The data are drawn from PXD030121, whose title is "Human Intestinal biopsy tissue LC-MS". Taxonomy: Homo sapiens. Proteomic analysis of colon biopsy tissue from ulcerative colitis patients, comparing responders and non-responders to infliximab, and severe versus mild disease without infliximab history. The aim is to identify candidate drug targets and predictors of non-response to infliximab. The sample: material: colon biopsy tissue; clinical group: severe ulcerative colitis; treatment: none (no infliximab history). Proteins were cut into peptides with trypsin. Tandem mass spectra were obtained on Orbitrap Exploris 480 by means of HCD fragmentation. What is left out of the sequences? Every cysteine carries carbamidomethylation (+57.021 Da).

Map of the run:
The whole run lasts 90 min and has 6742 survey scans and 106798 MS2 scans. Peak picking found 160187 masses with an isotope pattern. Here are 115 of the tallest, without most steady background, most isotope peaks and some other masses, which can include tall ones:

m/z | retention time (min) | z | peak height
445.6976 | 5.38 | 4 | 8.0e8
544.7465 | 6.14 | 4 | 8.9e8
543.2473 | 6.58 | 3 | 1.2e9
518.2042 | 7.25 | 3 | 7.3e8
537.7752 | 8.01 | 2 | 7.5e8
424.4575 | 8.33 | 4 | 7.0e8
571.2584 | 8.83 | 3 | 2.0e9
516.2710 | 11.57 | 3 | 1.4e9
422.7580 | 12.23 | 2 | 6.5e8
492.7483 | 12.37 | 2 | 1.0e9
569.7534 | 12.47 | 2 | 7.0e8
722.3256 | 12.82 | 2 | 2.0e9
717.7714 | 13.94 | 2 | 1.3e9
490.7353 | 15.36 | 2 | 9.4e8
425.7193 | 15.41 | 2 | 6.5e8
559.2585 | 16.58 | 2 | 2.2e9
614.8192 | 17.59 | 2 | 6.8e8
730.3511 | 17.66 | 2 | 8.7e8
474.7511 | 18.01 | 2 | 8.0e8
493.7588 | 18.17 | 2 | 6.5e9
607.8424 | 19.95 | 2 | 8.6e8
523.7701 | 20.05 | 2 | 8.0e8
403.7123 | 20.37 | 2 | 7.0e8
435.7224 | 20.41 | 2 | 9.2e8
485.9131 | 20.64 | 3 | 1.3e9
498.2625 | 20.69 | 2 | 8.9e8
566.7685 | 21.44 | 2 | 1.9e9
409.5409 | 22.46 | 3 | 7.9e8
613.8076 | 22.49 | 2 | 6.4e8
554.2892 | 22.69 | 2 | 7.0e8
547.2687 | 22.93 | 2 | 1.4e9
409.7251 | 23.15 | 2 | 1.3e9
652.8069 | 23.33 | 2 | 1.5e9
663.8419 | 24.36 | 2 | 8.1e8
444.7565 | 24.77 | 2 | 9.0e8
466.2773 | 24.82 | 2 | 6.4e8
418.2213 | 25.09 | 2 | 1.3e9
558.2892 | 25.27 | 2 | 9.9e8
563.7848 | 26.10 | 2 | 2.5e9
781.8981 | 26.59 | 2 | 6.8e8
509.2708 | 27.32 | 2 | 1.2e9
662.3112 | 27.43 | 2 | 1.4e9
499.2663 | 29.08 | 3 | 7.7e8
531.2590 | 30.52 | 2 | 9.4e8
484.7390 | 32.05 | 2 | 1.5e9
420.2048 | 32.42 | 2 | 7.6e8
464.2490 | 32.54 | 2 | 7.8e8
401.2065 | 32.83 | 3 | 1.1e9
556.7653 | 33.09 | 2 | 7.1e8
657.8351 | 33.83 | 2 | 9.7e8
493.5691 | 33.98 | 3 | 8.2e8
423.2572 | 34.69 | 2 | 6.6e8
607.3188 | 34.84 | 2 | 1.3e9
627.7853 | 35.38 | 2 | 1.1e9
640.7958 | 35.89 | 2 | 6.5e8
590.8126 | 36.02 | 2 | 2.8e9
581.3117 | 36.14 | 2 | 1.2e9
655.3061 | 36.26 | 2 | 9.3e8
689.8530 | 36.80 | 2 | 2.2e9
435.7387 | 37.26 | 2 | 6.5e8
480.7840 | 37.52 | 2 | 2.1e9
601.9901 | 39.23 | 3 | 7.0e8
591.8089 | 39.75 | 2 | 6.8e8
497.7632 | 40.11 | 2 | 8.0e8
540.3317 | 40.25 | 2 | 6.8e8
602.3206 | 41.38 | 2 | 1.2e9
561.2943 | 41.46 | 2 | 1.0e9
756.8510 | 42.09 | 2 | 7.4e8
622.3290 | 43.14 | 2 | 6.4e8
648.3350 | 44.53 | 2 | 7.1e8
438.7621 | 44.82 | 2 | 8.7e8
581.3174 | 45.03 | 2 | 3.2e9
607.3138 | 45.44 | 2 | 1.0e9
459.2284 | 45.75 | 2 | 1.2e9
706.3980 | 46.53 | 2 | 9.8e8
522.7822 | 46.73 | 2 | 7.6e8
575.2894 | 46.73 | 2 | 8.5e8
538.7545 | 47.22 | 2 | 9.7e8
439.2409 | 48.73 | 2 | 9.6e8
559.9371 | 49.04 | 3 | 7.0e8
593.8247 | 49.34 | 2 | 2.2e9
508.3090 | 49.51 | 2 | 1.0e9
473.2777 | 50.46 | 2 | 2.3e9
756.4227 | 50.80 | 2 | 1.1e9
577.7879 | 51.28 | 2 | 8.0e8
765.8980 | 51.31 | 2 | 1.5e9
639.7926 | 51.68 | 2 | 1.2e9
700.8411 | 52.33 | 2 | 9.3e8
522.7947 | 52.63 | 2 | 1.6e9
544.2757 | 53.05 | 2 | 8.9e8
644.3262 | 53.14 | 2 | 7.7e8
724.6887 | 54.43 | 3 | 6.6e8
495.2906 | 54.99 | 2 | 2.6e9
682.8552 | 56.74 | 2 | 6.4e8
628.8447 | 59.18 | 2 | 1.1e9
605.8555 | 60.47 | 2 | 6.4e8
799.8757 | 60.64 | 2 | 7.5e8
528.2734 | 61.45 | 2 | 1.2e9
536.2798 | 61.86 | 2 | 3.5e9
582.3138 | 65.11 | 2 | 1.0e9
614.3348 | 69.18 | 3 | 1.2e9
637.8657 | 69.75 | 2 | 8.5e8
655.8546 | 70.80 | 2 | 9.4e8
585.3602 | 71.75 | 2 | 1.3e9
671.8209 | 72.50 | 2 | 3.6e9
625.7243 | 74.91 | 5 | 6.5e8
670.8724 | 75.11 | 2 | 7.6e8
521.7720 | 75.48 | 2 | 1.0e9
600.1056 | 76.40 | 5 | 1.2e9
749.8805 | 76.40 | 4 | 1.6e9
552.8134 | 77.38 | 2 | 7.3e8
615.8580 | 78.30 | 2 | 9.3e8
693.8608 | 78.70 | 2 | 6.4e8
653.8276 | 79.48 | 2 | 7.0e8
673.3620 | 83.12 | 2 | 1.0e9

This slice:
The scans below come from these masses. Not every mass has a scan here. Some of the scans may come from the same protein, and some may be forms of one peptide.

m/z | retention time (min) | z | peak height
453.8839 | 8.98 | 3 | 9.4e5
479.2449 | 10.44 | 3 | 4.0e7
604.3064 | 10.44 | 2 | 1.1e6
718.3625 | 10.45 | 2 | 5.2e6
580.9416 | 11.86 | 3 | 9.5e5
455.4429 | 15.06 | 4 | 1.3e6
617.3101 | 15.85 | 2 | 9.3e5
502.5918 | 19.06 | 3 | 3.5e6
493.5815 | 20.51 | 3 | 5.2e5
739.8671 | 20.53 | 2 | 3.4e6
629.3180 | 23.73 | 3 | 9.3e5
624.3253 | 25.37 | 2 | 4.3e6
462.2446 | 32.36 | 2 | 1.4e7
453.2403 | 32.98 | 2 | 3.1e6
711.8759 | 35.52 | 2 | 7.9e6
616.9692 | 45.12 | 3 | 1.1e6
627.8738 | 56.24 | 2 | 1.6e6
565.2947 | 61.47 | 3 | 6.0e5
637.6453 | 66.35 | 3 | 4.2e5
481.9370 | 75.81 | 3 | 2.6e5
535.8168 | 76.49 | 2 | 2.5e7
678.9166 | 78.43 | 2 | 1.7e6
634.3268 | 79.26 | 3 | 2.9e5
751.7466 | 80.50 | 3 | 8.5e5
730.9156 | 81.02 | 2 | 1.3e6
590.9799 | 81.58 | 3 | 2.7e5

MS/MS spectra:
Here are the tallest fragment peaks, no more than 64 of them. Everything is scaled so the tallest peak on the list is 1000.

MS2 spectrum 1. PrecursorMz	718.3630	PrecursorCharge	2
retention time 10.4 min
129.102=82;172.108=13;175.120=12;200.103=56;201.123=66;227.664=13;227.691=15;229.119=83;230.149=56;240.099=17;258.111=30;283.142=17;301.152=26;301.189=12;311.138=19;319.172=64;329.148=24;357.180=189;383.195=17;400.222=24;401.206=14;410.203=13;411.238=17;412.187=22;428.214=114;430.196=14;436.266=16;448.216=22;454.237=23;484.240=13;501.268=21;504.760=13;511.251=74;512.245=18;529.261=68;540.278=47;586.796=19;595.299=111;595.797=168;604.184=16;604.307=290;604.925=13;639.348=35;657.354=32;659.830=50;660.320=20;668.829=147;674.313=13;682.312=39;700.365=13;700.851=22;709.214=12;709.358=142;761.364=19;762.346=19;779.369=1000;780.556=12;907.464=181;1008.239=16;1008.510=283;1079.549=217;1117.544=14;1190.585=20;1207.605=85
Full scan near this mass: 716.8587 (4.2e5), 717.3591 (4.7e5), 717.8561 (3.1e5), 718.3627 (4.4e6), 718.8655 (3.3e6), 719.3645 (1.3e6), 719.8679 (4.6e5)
Interpreted peaks: {"175.120": "y1 +R", "319.172": "y3 +SG", "448.216": "y4 +E", "682.312": "y6 +SF", "779.369": "y7 +P", "907.464": "y8 +K", "454.237": "y8++", "1008.510": "y9 +T", "504.760": "y9++", "1079.549": "y10 +A", "540.278": "y10++", "1207.605": "y11 +Q", "604.307": "y11++", "668.829": "y12++ +E", "229.119": "b2 +VE", "357.180": "b3 +Q", "428.214": "b4 +A", "529.261": "b5 +T", "657.354": "b6 +K", "1117.544": "b10", "761.364": "y7-H2O", "762.346": "y7-NH3", "1190.585": "y11-NH3", "595.299": "y11-H2O++", "595.797": "y11-NH3++", "660.320": "y12-NH3++", "410.203": "b4-H2O", "511.251": "b5-H2O", "639.348": "b6-H2O", "201.123": "a2", "400.222": "a4", "501.268": "a5", "709.358": "prec-H2O++", "172.108": "int. QA-CO", "200.103": "int. QA", "230.149": "int. TK", "240.099": "int. EQ-H2O", "258.111": "int. EQ", "283.142": "int. QAT-H2O", "301.152": "int. QAT", "301.189": "int. ATK", "329.148": "int. EQA", "430.196": "int. EQAT"}
Leading candidate: VEQATKPSFESGR (99%)
Source protein: RNA-binding motif protein, X chromosome (RBMX, P38159)

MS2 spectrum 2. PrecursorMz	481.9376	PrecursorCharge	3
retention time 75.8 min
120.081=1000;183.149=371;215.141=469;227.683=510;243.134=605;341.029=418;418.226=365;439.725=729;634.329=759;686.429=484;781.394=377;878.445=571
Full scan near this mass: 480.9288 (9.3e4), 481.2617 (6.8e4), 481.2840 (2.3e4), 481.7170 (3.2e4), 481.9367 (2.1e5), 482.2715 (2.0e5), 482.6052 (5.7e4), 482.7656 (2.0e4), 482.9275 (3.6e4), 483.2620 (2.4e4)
Interpreted peaks: {"634.329": "y6", "781.394": "y7 +F", "878.445": "y8 +P", "439.725": "y8++", "243.134": "b2 +IE", "215.141": "a2", "120.081": "imm(F)"}
Leading candidate: IEIPLPFGGK[Carbamyl]SSR (35%)
Source protein: Apolipoprotein B-100 (APOB, P04114), if the peptide is right

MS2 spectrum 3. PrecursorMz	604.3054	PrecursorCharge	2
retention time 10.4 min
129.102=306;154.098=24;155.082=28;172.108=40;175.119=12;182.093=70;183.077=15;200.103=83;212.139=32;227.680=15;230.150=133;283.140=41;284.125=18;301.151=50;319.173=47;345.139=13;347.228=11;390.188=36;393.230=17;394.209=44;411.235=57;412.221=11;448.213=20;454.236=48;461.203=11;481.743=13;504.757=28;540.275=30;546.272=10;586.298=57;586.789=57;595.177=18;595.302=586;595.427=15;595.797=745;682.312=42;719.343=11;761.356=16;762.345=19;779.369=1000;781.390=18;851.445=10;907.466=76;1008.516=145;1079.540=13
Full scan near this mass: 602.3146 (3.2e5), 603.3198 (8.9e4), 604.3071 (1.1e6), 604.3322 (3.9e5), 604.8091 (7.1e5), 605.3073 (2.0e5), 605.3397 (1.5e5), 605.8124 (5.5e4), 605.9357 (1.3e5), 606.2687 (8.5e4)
Against scan 1, this peptide measures about 228.12 Da lighter. The two peak together, so the shorter may have broken off the longer in the ion source. The peaks in common include scan 1's y6, y7, y8, y8++, y9, y9++, y10 and y10++. Shifted by that mass: that scan's b4 to 200.103 (b2 here), b5 to 301.151 (b3 here).
Interpreted peaks: {"175.119": "y1 +R", "319.173": "y3 +SG", "448.213": "y4 +E", "682.312": "y6 +SF", "779.369": "y7 +P", "390.188": "y7++", "907.466": "y8 +K", "454.236": "y8++", "1008.516": "y9 +T", "504.757": "y9++", "1079.540": "y10 +A", "540.275": "y10++", "200.103": "b2 +QA", "301.151": "b3 +T", "761.356": "y7-H2O", "762.345": "y7-NH3", "182.093": "b2-H2O", "183.077": "b2-NH3", "283.140": "b3-H2O", "284.125": "b3-NH3", "411.235": "b4-H2O", "412.221": "b4-NH3", "172.108": "a2", "595.302": "prec-H2O++", "595.797": "prec-NH3++", "212.139": "int. TK-H2O", "230.150": "int. TK", "461.203": "int. PSFE"}
Leading candidate: QATKPSFESGR (99%)
Source protein: RNA-binding motif protein, X chromosome (RBMX, P38159)

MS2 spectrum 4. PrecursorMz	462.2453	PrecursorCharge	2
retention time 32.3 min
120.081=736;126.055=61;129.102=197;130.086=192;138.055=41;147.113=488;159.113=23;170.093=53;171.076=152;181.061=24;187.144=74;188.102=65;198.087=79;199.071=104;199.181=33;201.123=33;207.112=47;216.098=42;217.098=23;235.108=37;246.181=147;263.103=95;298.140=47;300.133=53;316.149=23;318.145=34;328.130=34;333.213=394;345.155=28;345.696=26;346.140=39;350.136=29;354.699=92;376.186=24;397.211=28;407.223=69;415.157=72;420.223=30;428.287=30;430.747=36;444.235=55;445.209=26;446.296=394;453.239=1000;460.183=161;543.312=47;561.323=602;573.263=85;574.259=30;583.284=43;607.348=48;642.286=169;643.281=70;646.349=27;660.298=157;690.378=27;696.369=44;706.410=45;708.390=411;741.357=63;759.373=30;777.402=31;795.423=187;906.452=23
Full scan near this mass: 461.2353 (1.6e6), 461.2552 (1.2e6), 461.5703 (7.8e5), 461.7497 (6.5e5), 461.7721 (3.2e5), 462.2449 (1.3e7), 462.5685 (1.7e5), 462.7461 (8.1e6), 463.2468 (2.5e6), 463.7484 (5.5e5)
Interpreted peaks: {"147.113": "y1 +K", "246.181": "y2 +V", "333.213": "y3 +S", "446.296": "y4 +L", "561.323": "y5 +D", "708.390": "y6 +F", "354.699": "y6++", "795.423": "y7 +S", "216.098": "b2 +QS", "129.102": "y1-H2O", "130.086": "y1-NH3", "428.287": "y4-H2O", "543.312": "y5-H2O", "690.378": "y6-H2O", "345.696": "y6-H2O++", "198.087": "b2-H2O", "199.071": "b2-NH3", "345.155": "b3-H2O", "346.140": "b3-NH3", "460.183": "b4-H2O", "573.263": "b5-H2O", "660.298": "b6-H2O", "759.373": "b7-H2O", "188.102": "a2", "453.239": "prec-H2O++", "201.123": "int. LS", "207.112": "int. SF-CO", "217.098": "int. SF-H2O", "235.108": "int. SF", "263.103": "int. FD", "298.140": "int. DLS-H2O", "316.149": "int. DLS", "350.136": "int. SFD", "376.186": "int. FDL", "120.081": "imm(F)"}
Leading candidate: QSFDLSVK (99%)
Source protein: Apolipoprotein B-100 (APOB, P04114)

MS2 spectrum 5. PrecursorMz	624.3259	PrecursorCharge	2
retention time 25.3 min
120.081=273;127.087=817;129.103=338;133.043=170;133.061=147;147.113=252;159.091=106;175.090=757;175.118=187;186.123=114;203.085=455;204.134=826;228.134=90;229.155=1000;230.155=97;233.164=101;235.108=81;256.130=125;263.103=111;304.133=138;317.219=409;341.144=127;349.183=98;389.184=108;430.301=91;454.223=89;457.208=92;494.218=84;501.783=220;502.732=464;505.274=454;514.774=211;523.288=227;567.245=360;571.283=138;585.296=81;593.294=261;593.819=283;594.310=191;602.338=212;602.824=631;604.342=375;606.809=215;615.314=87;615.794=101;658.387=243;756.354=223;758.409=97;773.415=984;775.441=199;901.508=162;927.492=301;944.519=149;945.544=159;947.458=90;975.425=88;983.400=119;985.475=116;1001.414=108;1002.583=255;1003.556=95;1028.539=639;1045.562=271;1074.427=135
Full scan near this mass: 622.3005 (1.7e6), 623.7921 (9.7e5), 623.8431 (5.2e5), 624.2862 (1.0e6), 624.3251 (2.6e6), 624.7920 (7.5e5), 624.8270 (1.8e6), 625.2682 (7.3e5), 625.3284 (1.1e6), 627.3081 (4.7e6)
Interpreted peaks: {"147.113": "y1 +K", "204.134": "y2 +G", "317.219": "y3 +L", "430.301": "y4 +L", "658.387": "y6 +NN", "773.415": "y7 +D", "944.519": "y8 +K[Carbamyl]", "1045.562": "y9 +T", "523.288": "y9++", "203.085": "b2 +AM", "304.133": "b3 +T", "129.103": "y1-H2O", "186.123": "y2-H2O", "927.492": "y8-NH3", "1028.539": "y9-NH3", "514.774": "y9-NH3++", "457.208": "b8-H2O++", "175.090": "a2", "615.314": "prec-H2O++"}
Leading candidate: AMTK[Carbamyl]DNNLLGK (90%)
Source protein: Heat shock cognate 71 kDa protein (HSPA8, P11142) (or a close relative)

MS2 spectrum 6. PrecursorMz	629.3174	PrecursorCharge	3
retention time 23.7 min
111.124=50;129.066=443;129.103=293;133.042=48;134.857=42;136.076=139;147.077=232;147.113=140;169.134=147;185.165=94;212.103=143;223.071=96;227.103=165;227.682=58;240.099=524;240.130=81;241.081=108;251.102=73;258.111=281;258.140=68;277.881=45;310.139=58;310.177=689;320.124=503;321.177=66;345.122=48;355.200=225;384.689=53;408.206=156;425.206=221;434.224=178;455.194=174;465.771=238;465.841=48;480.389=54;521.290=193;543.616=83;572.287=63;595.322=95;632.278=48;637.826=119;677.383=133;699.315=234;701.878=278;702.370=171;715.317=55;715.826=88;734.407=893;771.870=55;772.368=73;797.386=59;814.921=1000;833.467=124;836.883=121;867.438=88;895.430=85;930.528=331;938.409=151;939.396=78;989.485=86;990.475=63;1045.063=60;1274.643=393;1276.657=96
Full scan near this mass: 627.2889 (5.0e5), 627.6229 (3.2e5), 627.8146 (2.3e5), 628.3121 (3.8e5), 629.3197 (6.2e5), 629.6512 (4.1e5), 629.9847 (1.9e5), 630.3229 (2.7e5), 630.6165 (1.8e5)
Interpreted peaks: {"147.113": "y1 +K", "321.177": "y3 +SS", "408.206": "y4 +S", "521.290": "y5 +L", "677.383": "y7 +GV", "734.407": "y8 +G", "833.467": "y9 +V", "930.528": "y10 +P", "465.771": "y10++", "1274.643": "y13 +PSC", "637.826": "y13++", "701.878": "y14++ +K", "814.921": "y16++ +PE", "543.616": "y16+++", "258.111": "b2 +EQ", "129.103": "y1-H2O", "240.099": "b2-H2O", "241.081": "b2-NH3", "938.409": "b8-H2O", "939.396": "b8-NH3", "227.103": "int. PE", "345.122": "int. PSC", "355.200": "int. PEK", "699.315": "int. PEKPSC", "133.042": "imm(C(cam))"}
Leading candidate: EQPEKPSCPVGGVLSSSK (99%)
Source protein: G protein-regulated inducer of neurite outgrowth 3 (GPRIN3, Q6ZVF9)

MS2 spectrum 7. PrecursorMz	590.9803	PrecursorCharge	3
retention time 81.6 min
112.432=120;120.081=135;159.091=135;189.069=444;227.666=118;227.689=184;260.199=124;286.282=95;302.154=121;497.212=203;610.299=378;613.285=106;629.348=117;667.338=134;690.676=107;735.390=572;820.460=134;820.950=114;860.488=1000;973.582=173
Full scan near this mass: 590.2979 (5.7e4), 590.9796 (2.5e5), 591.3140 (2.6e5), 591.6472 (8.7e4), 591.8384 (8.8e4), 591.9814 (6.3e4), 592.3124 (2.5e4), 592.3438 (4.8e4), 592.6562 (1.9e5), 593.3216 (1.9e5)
Interpreted peaks: {"260.199": "y2 +LK", "860.488": "y7", "973.582": "y8 +I", "629.348": "y10++ +FH", "735.390": "y12++ +PD", "820.460": "y14++ +GL", "189.069": "b2 +MG", "302.154": "b3 +L", "497.212": "int. PDFH", "610.299": "int. PDFHI", "120.081": "imm(F)"}
Leading candidate: MGLPDFHIPENLFLK (99%)
Source protein: Apolipoprotein B-100 (APOB, P04114)

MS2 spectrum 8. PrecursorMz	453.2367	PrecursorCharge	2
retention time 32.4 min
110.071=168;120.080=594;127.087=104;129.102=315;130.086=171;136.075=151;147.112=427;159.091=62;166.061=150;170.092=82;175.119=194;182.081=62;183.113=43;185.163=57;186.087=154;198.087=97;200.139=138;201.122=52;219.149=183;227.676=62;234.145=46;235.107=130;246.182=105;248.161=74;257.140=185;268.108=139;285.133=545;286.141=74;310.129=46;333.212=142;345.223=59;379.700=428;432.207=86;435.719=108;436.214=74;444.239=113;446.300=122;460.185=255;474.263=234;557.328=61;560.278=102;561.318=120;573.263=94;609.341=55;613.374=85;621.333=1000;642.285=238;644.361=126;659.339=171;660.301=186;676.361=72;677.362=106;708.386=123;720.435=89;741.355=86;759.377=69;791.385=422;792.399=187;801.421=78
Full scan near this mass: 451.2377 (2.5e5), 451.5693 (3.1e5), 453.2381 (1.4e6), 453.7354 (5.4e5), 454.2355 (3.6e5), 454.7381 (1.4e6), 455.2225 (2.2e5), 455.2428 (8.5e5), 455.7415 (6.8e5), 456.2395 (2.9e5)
Relative to scan 4, this peptide measures about 18.02 Da lighter. The peaks in common include scan 4's y1, y2, y3, y4, y5 and y6. Shifted by that mass: scan 4's b2 to 198.087.
Interpreted peaks: {"147.112": "y1 +K", "246.182": "y2 +V", "333.212": "y3 +S", "446.300": "y4 +L", "561.318": "y5 +D", "708.386": "y6 +F", "198.087": "b2 +QS[Dehydrated]", "460.185": "b4 +FD", "573.263": "b5 +L", "660.301": "b6 +S", "759.377": "b7 +V", "129.102": "y1-H2O", "130.086": "y1-NH3", "642.285": "b6-H2O", "741.355": "b7-H2O", "170.092": "a2", "444.239": "prec-H2O++", "120.080": "imm(F)"}
Leading candidate: QS[Dehydrated]FDLSVK (85%)
Source protein: Apolipoprotein B-100 (APOB, P04114)

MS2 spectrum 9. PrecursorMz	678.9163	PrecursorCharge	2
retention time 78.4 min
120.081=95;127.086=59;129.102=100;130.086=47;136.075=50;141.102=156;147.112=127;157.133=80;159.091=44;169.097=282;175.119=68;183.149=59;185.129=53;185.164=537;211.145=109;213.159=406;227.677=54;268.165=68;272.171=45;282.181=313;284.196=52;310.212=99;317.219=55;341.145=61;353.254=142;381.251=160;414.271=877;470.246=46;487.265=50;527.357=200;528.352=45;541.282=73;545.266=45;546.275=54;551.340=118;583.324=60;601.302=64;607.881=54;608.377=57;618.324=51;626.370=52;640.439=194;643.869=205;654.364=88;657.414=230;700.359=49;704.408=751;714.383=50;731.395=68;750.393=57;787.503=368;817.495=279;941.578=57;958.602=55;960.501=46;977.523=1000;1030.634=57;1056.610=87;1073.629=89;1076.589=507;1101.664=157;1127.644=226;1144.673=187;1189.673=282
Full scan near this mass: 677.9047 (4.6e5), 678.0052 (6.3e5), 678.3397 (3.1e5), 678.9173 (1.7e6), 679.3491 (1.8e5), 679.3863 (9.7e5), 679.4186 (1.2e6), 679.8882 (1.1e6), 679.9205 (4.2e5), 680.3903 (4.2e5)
Interpreted peaks: {"147.112": "y1 +K", "317.219": "y3 +GL", "414.271": "y4 +P", "527.357": "y5 +I", "640.439": "y6 +I", "787.503": "y7 +F", "958.602": "y8 +K[Carbamyl]", "1073.629": "y9 +D", "1144.673": "y10 +A", "213.159": "b2 +VL", "284.196": "b3 +A", "129.102": "y1-H2O", "130.086": "y1-NH3", "941.578": "y8-NH3", "1056.610": "y9-NH3", "1127.644": "y10-NH3", "700.359": "b6-NH3", "185.164": "a2", "268.165": "int. IPG", "381.251": "int. IIPG", "120.081": "imm(F)"}
Leading candidate: VLADK[Carbamyl]FIIPGLK (90%)
Source protein: Apolipoprotein B-100 (APOB, P04114)

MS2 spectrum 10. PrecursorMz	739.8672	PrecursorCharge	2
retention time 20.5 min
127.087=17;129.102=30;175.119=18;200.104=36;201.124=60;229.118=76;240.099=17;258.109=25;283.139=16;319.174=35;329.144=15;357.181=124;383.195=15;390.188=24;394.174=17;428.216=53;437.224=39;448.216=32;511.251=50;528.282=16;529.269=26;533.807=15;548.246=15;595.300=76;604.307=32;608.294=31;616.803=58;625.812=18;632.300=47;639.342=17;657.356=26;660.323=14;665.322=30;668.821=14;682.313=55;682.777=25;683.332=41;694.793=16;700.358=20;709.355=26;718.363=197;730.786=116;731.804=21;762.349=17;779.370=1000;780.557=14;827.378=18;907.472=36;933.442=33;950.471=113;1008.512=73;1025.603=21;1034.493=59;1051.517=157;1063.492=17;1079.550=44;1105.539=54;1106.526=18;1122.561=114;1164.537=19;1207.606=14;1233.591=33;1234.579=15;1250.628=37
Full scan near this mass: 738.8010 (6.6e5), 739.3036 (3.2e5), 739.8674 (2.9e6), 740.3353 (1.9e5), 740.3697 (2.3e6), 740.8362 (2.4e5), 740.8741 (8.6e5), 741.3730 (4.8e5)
Relative to scan 1, the neutral mass is about 43.01 Da heavier. The peaks in common include that scan's b3, b4, b5, y1, y3, y4, y6 and y7. Shifted by that mass: scan 1's b6 to 700.358, y8 to 950.471, y9 to 1051.517, y10 to 1122.561, y11 to 1250.628.
Interpreted peaks: {"175.119": "y1 +R", "319.174": "y3 +SG", "448.216": "y4 +E", "682.313": "y6 +SF", "779.370": "y7 +P", "390.188": "y7++", "950.471": "y8 +K[Carbamyl]", "1051.517": "y9 +T", "1122.561": "y10 +A", "1250.628": "y11 +Q", "625.812": "y11++", "229.118": "b2 +VE", "357.181": "b3 +Q", "428.216": "b4 +A", "529.269": "b5 +T", "700.358": "b6 +K[Carbamyl]", "762.349": "y7-NH3", "933.442": "y8-NH3", "1034.493": "y9-NH3", "1105.539": "y10-NH3", "1233.591": "y11-NH3", "616.803": "y11-H2O++", "511.251": "b5-H2O", "683.332": "b6-NH3", "201.124": "a2", "200.104": "int. QA", "240.099": "int. EQ-H2O", "258.109": "int. EQ", "329.144": "int. EQA"}
Leading candidate: VEQATK[Carbamyl]PSFESGR (90%)
Source protein: RNA-binding motif protein, X chromosome (RBMX, P38159)

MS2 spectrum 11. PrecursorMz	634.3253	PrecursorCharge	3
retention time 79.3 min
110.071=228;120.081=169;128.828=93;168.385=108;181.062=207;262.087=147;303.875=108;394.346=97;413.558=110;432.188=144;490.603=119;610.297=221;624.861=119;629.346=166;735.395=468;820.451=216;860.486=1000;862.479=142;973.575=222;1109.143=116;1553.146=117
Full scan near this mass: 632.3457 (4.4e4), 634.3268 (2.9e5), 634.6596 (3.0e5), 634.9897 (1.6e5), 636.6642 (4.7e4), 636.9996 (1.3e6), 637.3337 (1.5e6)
Against scan 7, this peptide measures about 130.03 Da heavier. The peaks in common include scan 7's y7, y8, y10++, y12++ and y14++. Moved by the same mass: that scan's b3 to 432.188 (b4 here).
Interpreted peaks: {"860.486": "y7", "973.575": "y8 +I", "629.346": "y10++ +FH", "735.395": "y12++ +PD", "820.451": "y14++ +GL", "262.087": "b2 +NM[Oxidation]", "432.188": "b4 +GL", "610.297": "int. PDFHI", "110.071": "imm(H)", "120.081": "imm(F)"}
Leading candidate: NM[Oxidation]GLPDFHIPENLFLK (90%)
Source protein: Apolipoprotein B-100 (APOB, P04114)

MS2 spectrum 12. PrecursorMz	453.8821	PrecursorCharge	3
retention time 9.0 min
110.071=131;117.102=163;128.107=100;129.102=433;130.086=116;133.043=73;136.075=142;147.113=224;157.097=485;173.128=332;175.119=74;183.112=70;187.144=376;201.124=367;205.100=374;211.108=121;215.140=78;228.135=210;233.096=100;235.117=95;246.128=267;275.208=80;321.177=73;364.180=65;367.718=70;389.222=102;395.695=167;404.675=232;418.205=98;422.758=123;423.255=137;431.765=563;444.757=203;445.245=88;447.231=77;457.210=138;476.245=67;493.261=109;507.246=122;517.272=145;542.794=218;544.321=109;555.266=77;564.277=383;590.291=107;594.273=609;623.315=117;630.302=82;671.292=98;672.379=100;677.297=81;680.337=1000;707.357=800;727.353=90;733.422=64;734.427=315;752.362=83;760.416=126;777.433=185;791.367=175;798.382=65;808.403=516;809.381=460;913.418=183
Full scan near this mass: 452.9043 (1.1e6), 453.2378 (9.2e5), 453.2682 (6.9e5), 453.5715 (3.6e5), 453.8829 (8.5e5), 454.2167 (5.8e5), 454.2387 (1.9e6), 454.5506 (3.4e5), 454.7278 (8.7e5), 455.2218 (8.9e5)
Interpreted peaks: {"147.113": "y1 +K", "590.291": "y6", "727.353": "y7 +H", "364.180": "y7++", "798.382": "y8 +A", "913.418": "y9 +D", "457.210": "y9++", "564.277": "y11++ +TI", "233.096": "b2 +TM", "447.231": "b4 +TI", "129.102": "y1-H2O", "130.086": "y1-NH3", "555.266": "y11-H2O++", "205.100": "a2", "110.071": "imm(H)"}
Leading candidate: TMTIDAHTNGNGK (99%)
Source protein: Apolipoprotein B-100 (APOB, P04114)

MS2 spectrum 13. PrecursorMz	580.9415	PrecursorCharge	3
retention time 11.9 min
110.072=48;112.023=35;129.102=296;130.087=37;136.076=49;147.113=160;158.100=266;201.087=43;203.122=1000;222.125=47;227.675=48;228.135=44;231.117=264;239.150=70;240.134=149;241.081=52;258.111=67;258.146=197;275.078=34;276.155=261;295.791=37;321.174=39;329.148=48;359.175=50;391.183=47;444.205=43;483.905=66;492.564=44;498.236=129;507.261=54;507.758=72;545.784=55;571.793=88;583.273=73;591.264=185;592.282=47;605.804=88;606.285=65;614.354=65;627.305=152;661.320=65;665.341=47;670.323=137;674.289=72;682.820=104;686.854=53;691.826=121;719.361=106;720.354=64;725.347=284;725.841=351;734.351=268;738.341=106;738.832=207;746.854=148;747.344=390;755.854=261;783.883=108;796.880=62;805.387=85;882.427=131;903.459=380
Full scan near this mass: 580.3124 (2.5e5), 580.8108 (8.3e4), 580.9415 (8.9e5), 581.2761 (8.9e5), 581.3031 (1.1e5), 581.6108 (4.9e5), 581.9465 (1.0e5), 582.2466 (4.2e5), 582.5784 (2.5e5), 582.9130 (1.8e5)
Interpreted peaks: {"147.113": "y1 +K", "276.155": "y2 +E", "391.183": "y3 +D", "591.264": "y5 +AE", "719.361": "y6 +K", "882.427": "y7 +Y", "627.305": "y10++ +AEK[Carbamyl]", "691.826": "y11++ +E", "755.854": "y12++ +Q", "805.387": "y13++ +V", "231.117": "b2 +MV", "359.175": "b3 +Q", "129.102": "y1-H2O", "130.087": "y1-NH3", "258.146": "y2-H2O", "583.273": "y9-NH3++", "682.820": "y11-H2O++", "746.854": "y12-H2O++", "747.344": "y12-NH3++", "796.880": "y13-NH3++", "203.122": "a2", "201.087": "int. EA", "228.135": "int. VQ", "258.111": "int. QE", "329.148": "int. QEA", "136.076": "imm(Y)"}
Leading candidate: MVQEAEK[Carbamyl]YKAEDEK (80%)
Source protein: Heat shock cognate 71 kDa protein (HSPA8, P11142), if the peptide is right

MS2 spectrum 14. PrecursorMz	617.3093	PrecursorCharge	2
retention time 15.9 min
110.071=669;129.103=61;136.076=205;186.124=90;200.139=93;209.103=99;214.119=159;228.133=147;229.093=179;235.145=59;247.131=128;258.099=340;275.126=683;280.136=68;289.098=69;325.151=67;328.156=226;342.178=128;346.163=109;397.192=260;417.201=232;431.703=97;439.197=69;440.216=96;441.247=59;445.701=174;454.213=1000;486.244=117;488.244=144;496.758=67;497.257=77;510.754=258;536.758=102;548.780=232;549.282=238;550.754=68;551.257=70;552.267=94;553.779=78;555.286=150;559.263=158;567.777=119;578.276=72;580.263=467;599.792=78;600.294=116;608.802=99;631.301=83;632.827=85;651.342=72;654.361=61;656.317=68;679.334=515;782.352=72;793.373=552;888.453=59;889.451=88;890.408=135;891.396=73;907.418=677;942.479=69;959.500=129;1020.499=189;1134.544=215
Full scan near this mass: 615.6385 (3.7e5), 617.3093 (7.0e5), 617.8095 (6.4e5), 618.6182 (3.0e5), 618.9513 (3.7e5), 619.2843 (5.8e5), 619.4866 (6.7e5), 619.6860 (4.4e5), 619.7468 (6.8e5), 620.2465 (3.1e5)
Interpreted peaks: {"907.418": "y7", "454.213": "y7++", "1020.499": "y8 +L", "510.754": "y8++", "1134.544": "y9 +N", "567.777": "y9++", "214.119": "b2 +VN", "129.103": "y1-H2O", "445.701": "y7-NH3++", "559.263": "y9-NH3++", "186.124": "a2", "608.802": "prec-NH3++"}
Leading candidate: VNLDQLEQM[Oxidation]K (90%)
Source protein: Zinc finger protein 462 (ZNF462, Q96JM2)

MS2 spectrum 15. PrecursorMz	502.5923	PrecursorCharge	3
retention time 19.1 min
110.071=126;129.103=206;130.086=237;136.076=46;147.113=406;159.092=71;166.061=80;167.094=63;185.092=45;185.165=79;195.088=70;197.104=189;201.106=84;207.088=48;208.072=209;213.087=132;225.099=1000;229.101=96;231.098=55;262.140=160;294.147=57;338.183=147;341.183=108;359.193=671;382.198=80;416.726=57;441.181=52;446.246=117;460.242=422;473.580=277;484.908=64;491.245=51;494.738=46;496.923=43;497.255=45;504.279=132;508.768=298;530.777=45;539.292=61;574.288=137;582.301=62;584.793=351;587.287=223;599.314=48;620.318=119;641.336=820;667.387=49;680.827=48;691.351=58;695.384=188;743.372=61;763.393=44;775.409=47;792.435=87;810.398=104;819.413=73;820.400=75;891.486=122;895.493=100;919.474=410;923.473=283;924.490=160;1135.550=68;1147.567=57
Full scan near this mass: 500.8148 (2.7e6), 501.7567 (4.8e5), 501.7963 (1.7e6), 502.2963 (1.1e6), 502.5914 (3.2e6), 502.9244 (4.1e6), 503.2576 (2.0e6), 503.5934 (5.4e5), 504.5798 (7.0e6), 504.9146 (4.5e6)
Interpreted peaks: {"147.113": "y1 +K", "820.400": "y7", "919.474": "y8 +V", "460.242": "y8++", "508.768": "y9++ +P", "587.287": "b6", "129.103": "y1-H2O", "130.086": "y1-NH3", "496.923": "prec-NH3+++", "497.255": "prec-NH3+++ 13C"}
Leading candidate: LAGM[Oxidation]TPVREESTAK (90%)
Source protein: G protein-regulated inducer of neurite outgrowth 3 (GPRIN3, Q6ZVF9)

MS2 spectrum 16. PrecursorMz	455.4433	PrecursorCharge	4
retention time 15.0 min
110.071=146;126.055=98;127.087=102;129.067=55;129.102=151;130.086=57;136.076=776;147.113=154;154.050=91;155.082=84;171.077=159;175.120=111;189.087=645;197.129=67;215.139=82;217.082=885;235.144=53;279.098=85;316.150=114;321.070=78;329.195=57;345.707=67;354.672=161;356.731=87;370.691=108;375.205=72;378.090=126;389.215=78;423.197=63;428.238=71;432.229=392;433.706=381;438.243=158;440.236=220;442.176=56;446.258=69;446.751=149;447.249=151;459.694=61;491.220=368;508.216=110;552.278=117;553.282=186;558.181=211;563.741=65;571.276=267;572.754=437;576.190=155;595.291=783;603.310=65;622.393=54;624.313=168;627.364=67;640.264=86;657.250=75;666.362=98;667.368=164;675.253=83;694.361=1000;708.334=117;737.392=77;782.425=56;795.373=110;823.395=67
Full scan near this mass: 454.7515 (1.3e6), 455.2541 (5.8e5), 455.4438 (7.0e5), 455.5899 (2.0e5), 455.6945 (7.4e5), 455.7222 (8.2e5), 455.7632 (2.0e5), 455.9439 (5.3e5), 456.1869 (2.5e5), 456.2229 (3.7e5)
Interpreted peaks: {"175.120": "y1 +R", "440.236": "y4 +GHA", "571.276": "y5 +M", "708.334": "y6 +H", "354.672": "y6++", "795.373": "y7 +S", "433.706": "y8++ +A", "491.220": "y9++ +D", "572.754": "y10++ +Y", "321.070": "b2 +CC", "378.090": "b3 +G", "576.190": "b5 +PT", "675.253": "b6 +V", "563.741": "y10-H2O++", "558.181": "b5-H2O", "657.250": "b6-H2O", "110.071": "imm(H)", "136.076": "imm(Y)"}
Leading candidate: CCGPTVYDASHMGHAR (99%)
Source protein: Cysteine--tRNA ligase, cytoplasmic (CARS1, P49589)

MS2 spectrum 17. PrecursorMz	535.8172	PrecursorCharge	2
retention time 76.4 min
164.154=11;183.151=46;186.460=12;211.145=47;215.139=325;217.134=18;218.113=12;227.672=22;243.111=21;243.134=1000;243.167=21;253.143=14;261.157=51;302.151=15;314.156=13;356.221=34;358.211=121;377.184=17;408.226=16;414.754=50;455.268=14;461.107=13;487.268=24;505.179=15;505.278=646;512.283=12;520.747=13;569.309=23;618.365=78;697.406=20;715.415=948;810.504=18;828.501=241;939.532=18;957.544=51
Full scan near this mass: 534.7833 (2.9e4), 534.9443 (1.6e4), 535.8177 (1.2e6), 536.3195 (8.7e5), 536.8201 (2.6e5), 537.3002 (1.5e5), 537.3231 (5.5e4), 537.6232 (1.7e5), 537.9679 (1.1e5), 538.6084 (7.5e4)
Interpreted peaks: {"261.157": "y3 +GGK", "408.226": "y4 +F", "505.278": "y5 +P", "253.143": "y5++", "618.365": "y6 +L", "715.415": "y7 +P", "358.211": "y7++", "828.501": "y8 +I", "414.754": "y8++", "957.544": "y9 +E", "243.134": "b2 +IE", "356.221": "b3 +I", "939.532": "y9-H2O", "215.139": "a2", "183.151": "int. IP-CO", "211.145": "int. IP", "302.151": "int. PFG", "455.268": "int. PLPF", "569.309": "int. PLPFGG"}
Leading candidate: IEIPLPFGGK (99%)
Source protein: Apolipoprotein B-100 (APOB, P04114)

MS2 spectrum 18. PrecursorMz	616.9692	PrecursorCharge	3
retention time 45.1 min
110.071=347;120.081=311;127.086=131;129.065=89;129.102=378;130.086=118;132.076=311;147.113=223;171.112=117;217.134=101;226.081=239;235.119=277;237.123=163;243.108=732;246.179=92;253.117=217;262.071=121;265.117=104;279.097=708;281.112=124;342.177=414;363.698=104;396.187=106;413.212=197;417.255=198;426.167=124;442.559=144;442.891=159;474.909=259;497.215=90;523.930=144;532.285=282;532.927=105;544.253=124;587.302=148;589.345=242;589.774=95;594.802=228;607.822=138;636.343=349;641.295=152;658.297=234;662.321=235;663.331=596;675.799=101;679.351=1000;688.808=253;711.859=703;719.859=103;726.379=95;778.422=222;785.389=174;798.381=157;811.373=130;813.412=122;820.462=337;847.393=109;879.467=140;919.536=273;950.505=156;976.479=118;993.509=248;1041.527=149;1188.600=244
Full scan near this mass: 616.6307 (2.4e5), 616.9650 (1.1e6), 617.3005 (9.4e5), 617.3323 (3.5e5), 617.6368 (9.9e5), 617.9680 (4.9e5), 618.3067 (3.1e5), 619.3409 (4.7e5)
Interpreted peaks: {"417.255": "y3 +AK[Carbamyl]R", "532.285": "y4 +D", "679.351": "y5 +F", "778.422": "y6 +V", "879.467": "y7 +T", "993.509": "y8 +N", "243.108": "b2 +NQ", "342.177": "b3 +V", "413.212": "b4 +A", "544.253": "b5 +M", "658.297": "b6 +N", "662.321": "y5-NH3", "976.479": "y8-NH3", "587.302": "y10-H2O++", "226.081": "b2-NH3", "396.187": "b4-NH3", "120.081": "imm(F)"}
Leading candidate: NQVAMNPTNTVFDAK[Carbamyl]R (90%)
Source protein: Heat shock cognate 71 kDa protein (HSPA8, P11142)

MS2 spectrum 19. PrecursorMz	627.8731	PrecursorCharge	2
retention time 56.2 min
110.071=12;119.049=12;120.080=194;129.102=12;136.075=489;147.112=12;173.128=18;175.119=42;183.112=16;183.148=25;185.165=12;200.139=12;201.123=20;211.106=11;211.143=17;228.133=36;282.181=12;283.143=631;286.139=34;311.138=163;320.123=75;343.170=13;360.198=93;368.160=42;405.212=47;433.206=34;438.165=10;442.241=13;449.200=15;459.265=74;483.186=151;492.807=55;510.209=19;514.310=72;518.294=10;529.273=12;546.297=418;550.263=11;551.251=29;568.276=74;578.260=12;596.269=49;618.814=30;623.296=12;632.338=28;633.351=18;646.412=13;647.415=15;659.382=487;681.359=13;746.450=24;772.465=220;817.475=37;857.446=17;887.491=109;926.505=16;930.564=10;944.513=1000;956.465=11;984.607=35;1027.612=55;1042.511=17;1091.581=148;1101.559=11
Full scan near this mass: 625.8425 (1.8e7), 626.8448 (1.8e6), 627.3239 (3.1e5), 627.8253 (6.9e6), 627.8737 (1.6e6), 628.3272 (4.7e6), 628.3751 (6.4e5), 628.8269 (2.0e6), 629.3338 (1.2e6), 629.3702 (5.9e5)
Interpreted peaks: {"147.112": "y1 +K", "633.351": "y5", "746.450": "y6 +L", "817.475": "y7 +A", "930.564": "y8 +L", "1027.612": "y9 +P", "514.310": "y9++", "228.133": "b2 +IN", "129.102": "y1-H2O", "211.106": "b2-NH3", "200.139": "a2"}
Leading candidate: INPLALK[Carbamyl]ESVK (30%); else INPLALKESVK[Carbamyl] (10%)
Source protein: Apolipoprotein B-100 (APOB, P04114), if the peptide is right

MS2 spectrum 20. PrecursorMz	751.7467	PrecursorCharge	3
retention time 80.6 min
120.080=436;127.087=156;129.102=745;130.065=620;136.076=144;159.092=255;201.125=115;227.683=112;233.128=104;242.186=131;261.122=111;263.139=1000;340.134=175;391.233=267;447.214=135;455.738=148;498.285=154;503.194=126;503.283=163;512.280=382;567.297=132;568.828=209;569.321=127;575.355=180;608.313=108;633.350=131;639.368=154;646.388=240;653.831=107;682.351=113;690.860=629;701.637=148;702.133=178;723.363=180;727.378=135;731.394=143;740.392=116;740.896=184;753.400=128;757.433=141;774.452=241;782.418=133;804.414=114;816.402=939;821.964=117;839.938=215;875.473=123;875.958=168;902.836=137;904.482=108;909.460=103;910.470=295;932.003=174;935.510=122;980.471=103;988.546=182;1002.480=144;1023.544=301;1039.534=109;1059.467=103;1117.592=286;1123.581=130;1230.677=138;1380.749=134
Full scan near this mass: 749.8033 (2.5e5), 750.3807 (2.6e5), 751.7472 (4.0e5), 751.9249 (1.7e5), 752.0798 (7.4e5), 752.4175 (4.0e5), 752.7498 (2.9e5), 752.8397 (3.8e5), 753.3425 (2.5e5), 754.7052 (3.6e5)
Interpreted peaks: {"263.139": "y2 +PF", "391.233": "y3 +K", "575.355": "y5 +AL", "646.388": "y6 +A", "774.452": "y7 +Q", "988.546": "y9 +DV", "1117.592": "y10 +E", "1230.677": "y11 +L", "782.418": "b7", "910.470": "b8 +Q", "455.738": "b8++", "1023.544": "b9 +L", "512.280": "b9++", "568.828": "b10++ +L", "633.350": "b11++ +E", "690.860": "b12++ +D", "740.392": "b13++ +V", "804.414": "b14++ +Q", "839.938": "b15++ +A", "875.473": "b16++ +A", "932.003": "b17++ +L", "757.433": "y7-NH3", "503.283": "b9-H2O++", "682.351": "b12-NH3++", "731.394": "b13-H2O++", "242.186": "int. LK", "120.080": "imm(F)", "740.896": "b13++ 13C"}
Leading candidate: EKRPEAAQLLEDVQAALKPF (98%)
Source protein: Cysteine--tRNA ligase, cytoplasmic (CARS1, P49589)

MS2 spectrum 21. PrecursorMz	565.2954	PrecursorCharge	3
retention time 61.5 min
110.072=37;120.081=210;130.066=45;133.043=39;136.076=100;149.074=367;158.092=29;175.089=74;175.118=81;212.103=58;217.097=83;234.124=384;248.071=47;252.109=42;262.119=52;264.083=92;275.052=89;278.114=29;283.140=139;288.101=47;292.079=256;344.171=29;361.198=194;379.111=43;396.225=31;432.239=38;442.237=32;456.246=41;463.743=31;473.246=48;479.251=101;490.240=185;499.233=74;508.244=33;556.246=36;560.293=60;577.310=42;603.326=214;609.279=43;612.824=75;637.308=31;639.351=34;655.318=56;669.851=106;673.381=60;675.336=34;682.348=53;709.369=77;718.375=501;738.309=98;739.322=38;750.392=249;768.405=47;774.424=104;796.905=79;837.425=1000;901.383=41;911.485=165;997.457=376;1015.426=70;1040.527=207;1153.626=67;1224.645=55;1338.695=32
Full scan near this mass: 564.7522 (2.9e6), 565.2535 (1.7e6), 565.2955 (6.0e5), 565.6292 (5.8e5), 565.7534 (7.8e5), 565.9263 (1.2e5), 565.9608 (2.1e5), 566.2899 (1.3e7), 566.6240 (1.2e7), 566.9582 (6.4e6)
Interpreted peaks: {"682.348": "y5", "463.743": "y7++ +PF", "508.244": "b4", "655.318": "b5 +F", "768.405": "b6 +L", "577.310": "y4-H2O", "490.240": "b4-H2O", "637.308": "b5-H2O", "750.392": "b6-H2O", "110.072": "imm(H)", "120.081": "imm(F)", "136.076": "imm(Y)"}
Leading candidate: EQHLFLPFSYKNK[Carbamyl] (35%)
Source protein: Apolipoprotein B-100 (APOB, P04114), if the peptide is right

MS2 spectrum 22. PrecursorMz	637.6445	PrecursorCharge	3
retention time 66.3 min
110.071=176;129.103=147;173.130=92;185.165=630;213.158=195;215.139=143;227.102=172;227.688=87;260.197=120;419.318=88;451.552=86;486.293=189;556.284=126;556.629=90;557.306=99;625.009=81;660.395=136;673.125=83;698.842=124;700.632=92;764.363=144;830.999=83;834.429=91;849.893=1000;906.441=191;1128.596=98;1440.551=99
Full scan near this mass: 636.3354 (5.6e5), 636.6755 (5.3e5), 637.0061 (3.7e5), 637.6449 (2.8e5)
Interpreted peaks: {"260.197": "y2 +LK", "486.293": "y4 +PE", "698.842": "y12++", "764.363": "y13++ +M", "849.893": "y15++ +GN", "906.441": "y16++ +I", "213.158": "b2 +VI", "129.103": "y1-H2O", "185.165": "a2", "215.139": "int. LT", "227.102": "int. PE"}
Leading candidate: VIGNMGQTMEQLTPELK and a sodium ion in place of a proton (+21.982 Da), position not fixed by the fragments (40%)
Source protein: Apolipoprotein B-100 (APOB, P04114), if the peptide is right

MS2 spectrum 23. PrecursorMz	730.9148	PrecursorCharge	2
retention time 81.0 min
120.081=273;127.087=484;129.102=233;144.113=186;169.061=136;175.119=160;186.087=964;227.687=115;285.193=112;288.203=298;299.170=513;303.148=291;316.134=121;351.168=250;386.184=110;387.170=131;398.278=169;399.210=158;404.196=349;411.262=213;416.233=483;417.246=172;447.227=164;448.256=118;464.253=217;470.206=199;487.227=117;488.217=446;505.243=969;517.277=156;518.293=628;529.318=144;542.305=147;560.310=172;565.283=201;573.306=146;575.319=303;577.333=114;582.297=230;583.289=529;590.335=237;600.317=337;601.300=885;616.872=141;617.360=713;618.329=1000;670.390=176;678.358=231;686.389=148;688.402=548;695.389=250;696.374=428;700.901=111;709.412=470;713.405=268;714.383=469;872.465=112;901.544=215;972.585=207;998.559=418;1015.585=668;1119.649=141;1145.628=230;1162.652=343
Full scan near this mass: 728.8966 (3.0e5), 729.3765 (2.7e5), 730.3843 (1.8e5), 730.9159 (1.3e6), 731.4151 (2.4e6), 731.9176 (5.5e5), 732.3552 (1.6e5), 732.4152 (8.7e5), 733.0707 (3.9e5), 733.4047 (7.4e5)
Interpreted peaks: {"175.119": "y1 +R", "288.203": "y2 +L", "417.246": "y3 +E", "518.293": "y4 +T", "617.360": "y5 +V", "901.544": "y7 +K[Carbamyl]L", "1015.585": "y8 +N", "1162.652": "y9 +F", "695.389": "y11++ +NL", "186.087": "b2 +AN", "299.170": "b3 +L", "998.559": "y8-NH3", "1145.628": "y9-NH3", "686.389": "y11-H2O++", "169.061": "b2-NH3", "120.081": "imm(F)"}
Leading candidate: ANLFNK[Carbamyl]LVTELR (90%)
Source protein: Apolipoprotein B-100 (APOB, P04114)

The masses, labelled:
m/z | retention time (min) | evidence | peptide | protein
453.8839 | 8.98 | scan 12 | TMTIDAHTNGNGK | APOB
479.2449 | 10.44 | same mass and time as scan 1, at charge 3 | VEQATKPSFESGR | RBMX
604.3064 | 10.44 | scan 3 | QATKPSFESGR | RBMX
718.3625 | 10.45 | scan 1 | VEQATKPSFESGR | RBMX
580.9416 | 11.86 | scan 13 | MVQEAEK[Carbamyl]YKAEDEK (uncertain) | HSPA8, if the peptide is right
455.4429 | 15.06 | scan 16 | CCGPTVYDASHMGHAR | CARS1
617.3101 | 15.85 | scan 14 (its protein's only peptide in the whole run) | VNLDQLEQM[Oxidation]K | ZNF462 (rests on one peptide)
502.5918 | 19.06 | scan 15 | LAGM[Oxidation]TPVREESTAK | GPRIN3
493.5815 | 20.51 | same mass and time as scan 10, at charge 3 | VEQATK[Carbamyl]PSFESGR | RBMX
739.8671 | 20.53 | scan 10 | VEQATK[Carbamyl]PSFESGR | RBMX
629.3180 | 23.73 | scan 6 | EQPEKPSCPVGGVLSSSK | GPRIN3
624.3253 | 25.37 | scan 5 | AMTK[Carbamyl]DNNLLGK | HSPA8 (or a close relative)
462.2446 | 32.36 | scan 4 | QSFDLSVK | APOB
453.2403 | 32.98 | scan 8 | QS[Dehydrated]FDLSVK | APOB
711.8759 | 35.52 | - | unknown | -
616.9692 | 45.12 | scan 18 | NQVAMNPTNTVFDAK[Carbamyl]R | HSPA8
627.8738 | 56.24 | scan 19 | INPLALK[Carbamyl]ESVK (only a guess) | APOB, if the peptide is right
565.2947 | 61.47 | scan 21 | EQHLFLPFSYKNK[Carbamyl] (only a guess) | APOB, if the peptide is right
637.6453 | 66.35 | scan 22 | VIGNMGQTMEQLTPELK and a sodium ion in place of a proton (+21.982 Da), position not fixed by the fragments (only a guess) | APOB, if the peptide is right
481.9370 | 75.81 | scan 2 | IEIPLPFGGK[Carbamyl]SSR (only a guess) | APOB, if the peptide is right
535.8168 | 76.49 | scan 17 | IEIPLPFGGK | APOB
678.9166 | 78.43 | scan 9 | VLADK[Carbamyl]FIIPGLK | APOB
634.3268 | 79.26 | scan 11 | NM[Oxidation]GLPDFHIPENLFLK | APOB
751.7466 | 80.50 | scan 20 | EKRPEAAQLLEDVQAALKPF | CARS1
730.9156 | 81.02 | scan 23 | ANLFNK[Carbamyl]LVTELR | APOB
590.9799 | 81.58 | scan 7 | MGLPDFHIPENLFLK | APOB

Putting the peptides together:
- Scans 1, 3 and 10: 2 peptides of RNA-binding motif protein, X chromosome (RBMX, P38159). These scans cover residues 81-93 of its 391 residues.
- Scans 4, 7, 8, 9, 11, 12, 17 and 23: 7 peptides of Apolipoprotein B-100 (APOB, P04114). These scans cover residues 345-356, 1265-1280, 1296-1305, 1904-1916, 3167-3174 and 3725-3736 of its 4563 residues. Scans 2, 19, 21 and 22 may belong here too.
- Scans 5 and 18: 2 peptides of Heat shock cognate 71 kDa protein (HSPA8, P11142). These scans cover residues 57-72 and 448-458 of its 646 residues. 1 of the peptides could also come from a close relative. Scan 13 may belong here too.
- Scans 6 and 15: 2 peptides of G protein-regulated inducer of neurite outgrowth 3 (GPRIN3, Q6ZVF9). These scans cover residues 165-182 and 440-453 of its 776 residues.
- Scans 16 and 20: 2 peptides of Cysteine--tRNA ligase, cytoplasmic (CARS1, P49589). These scans cover residues 54-69 and 117-136 of its 748 residues.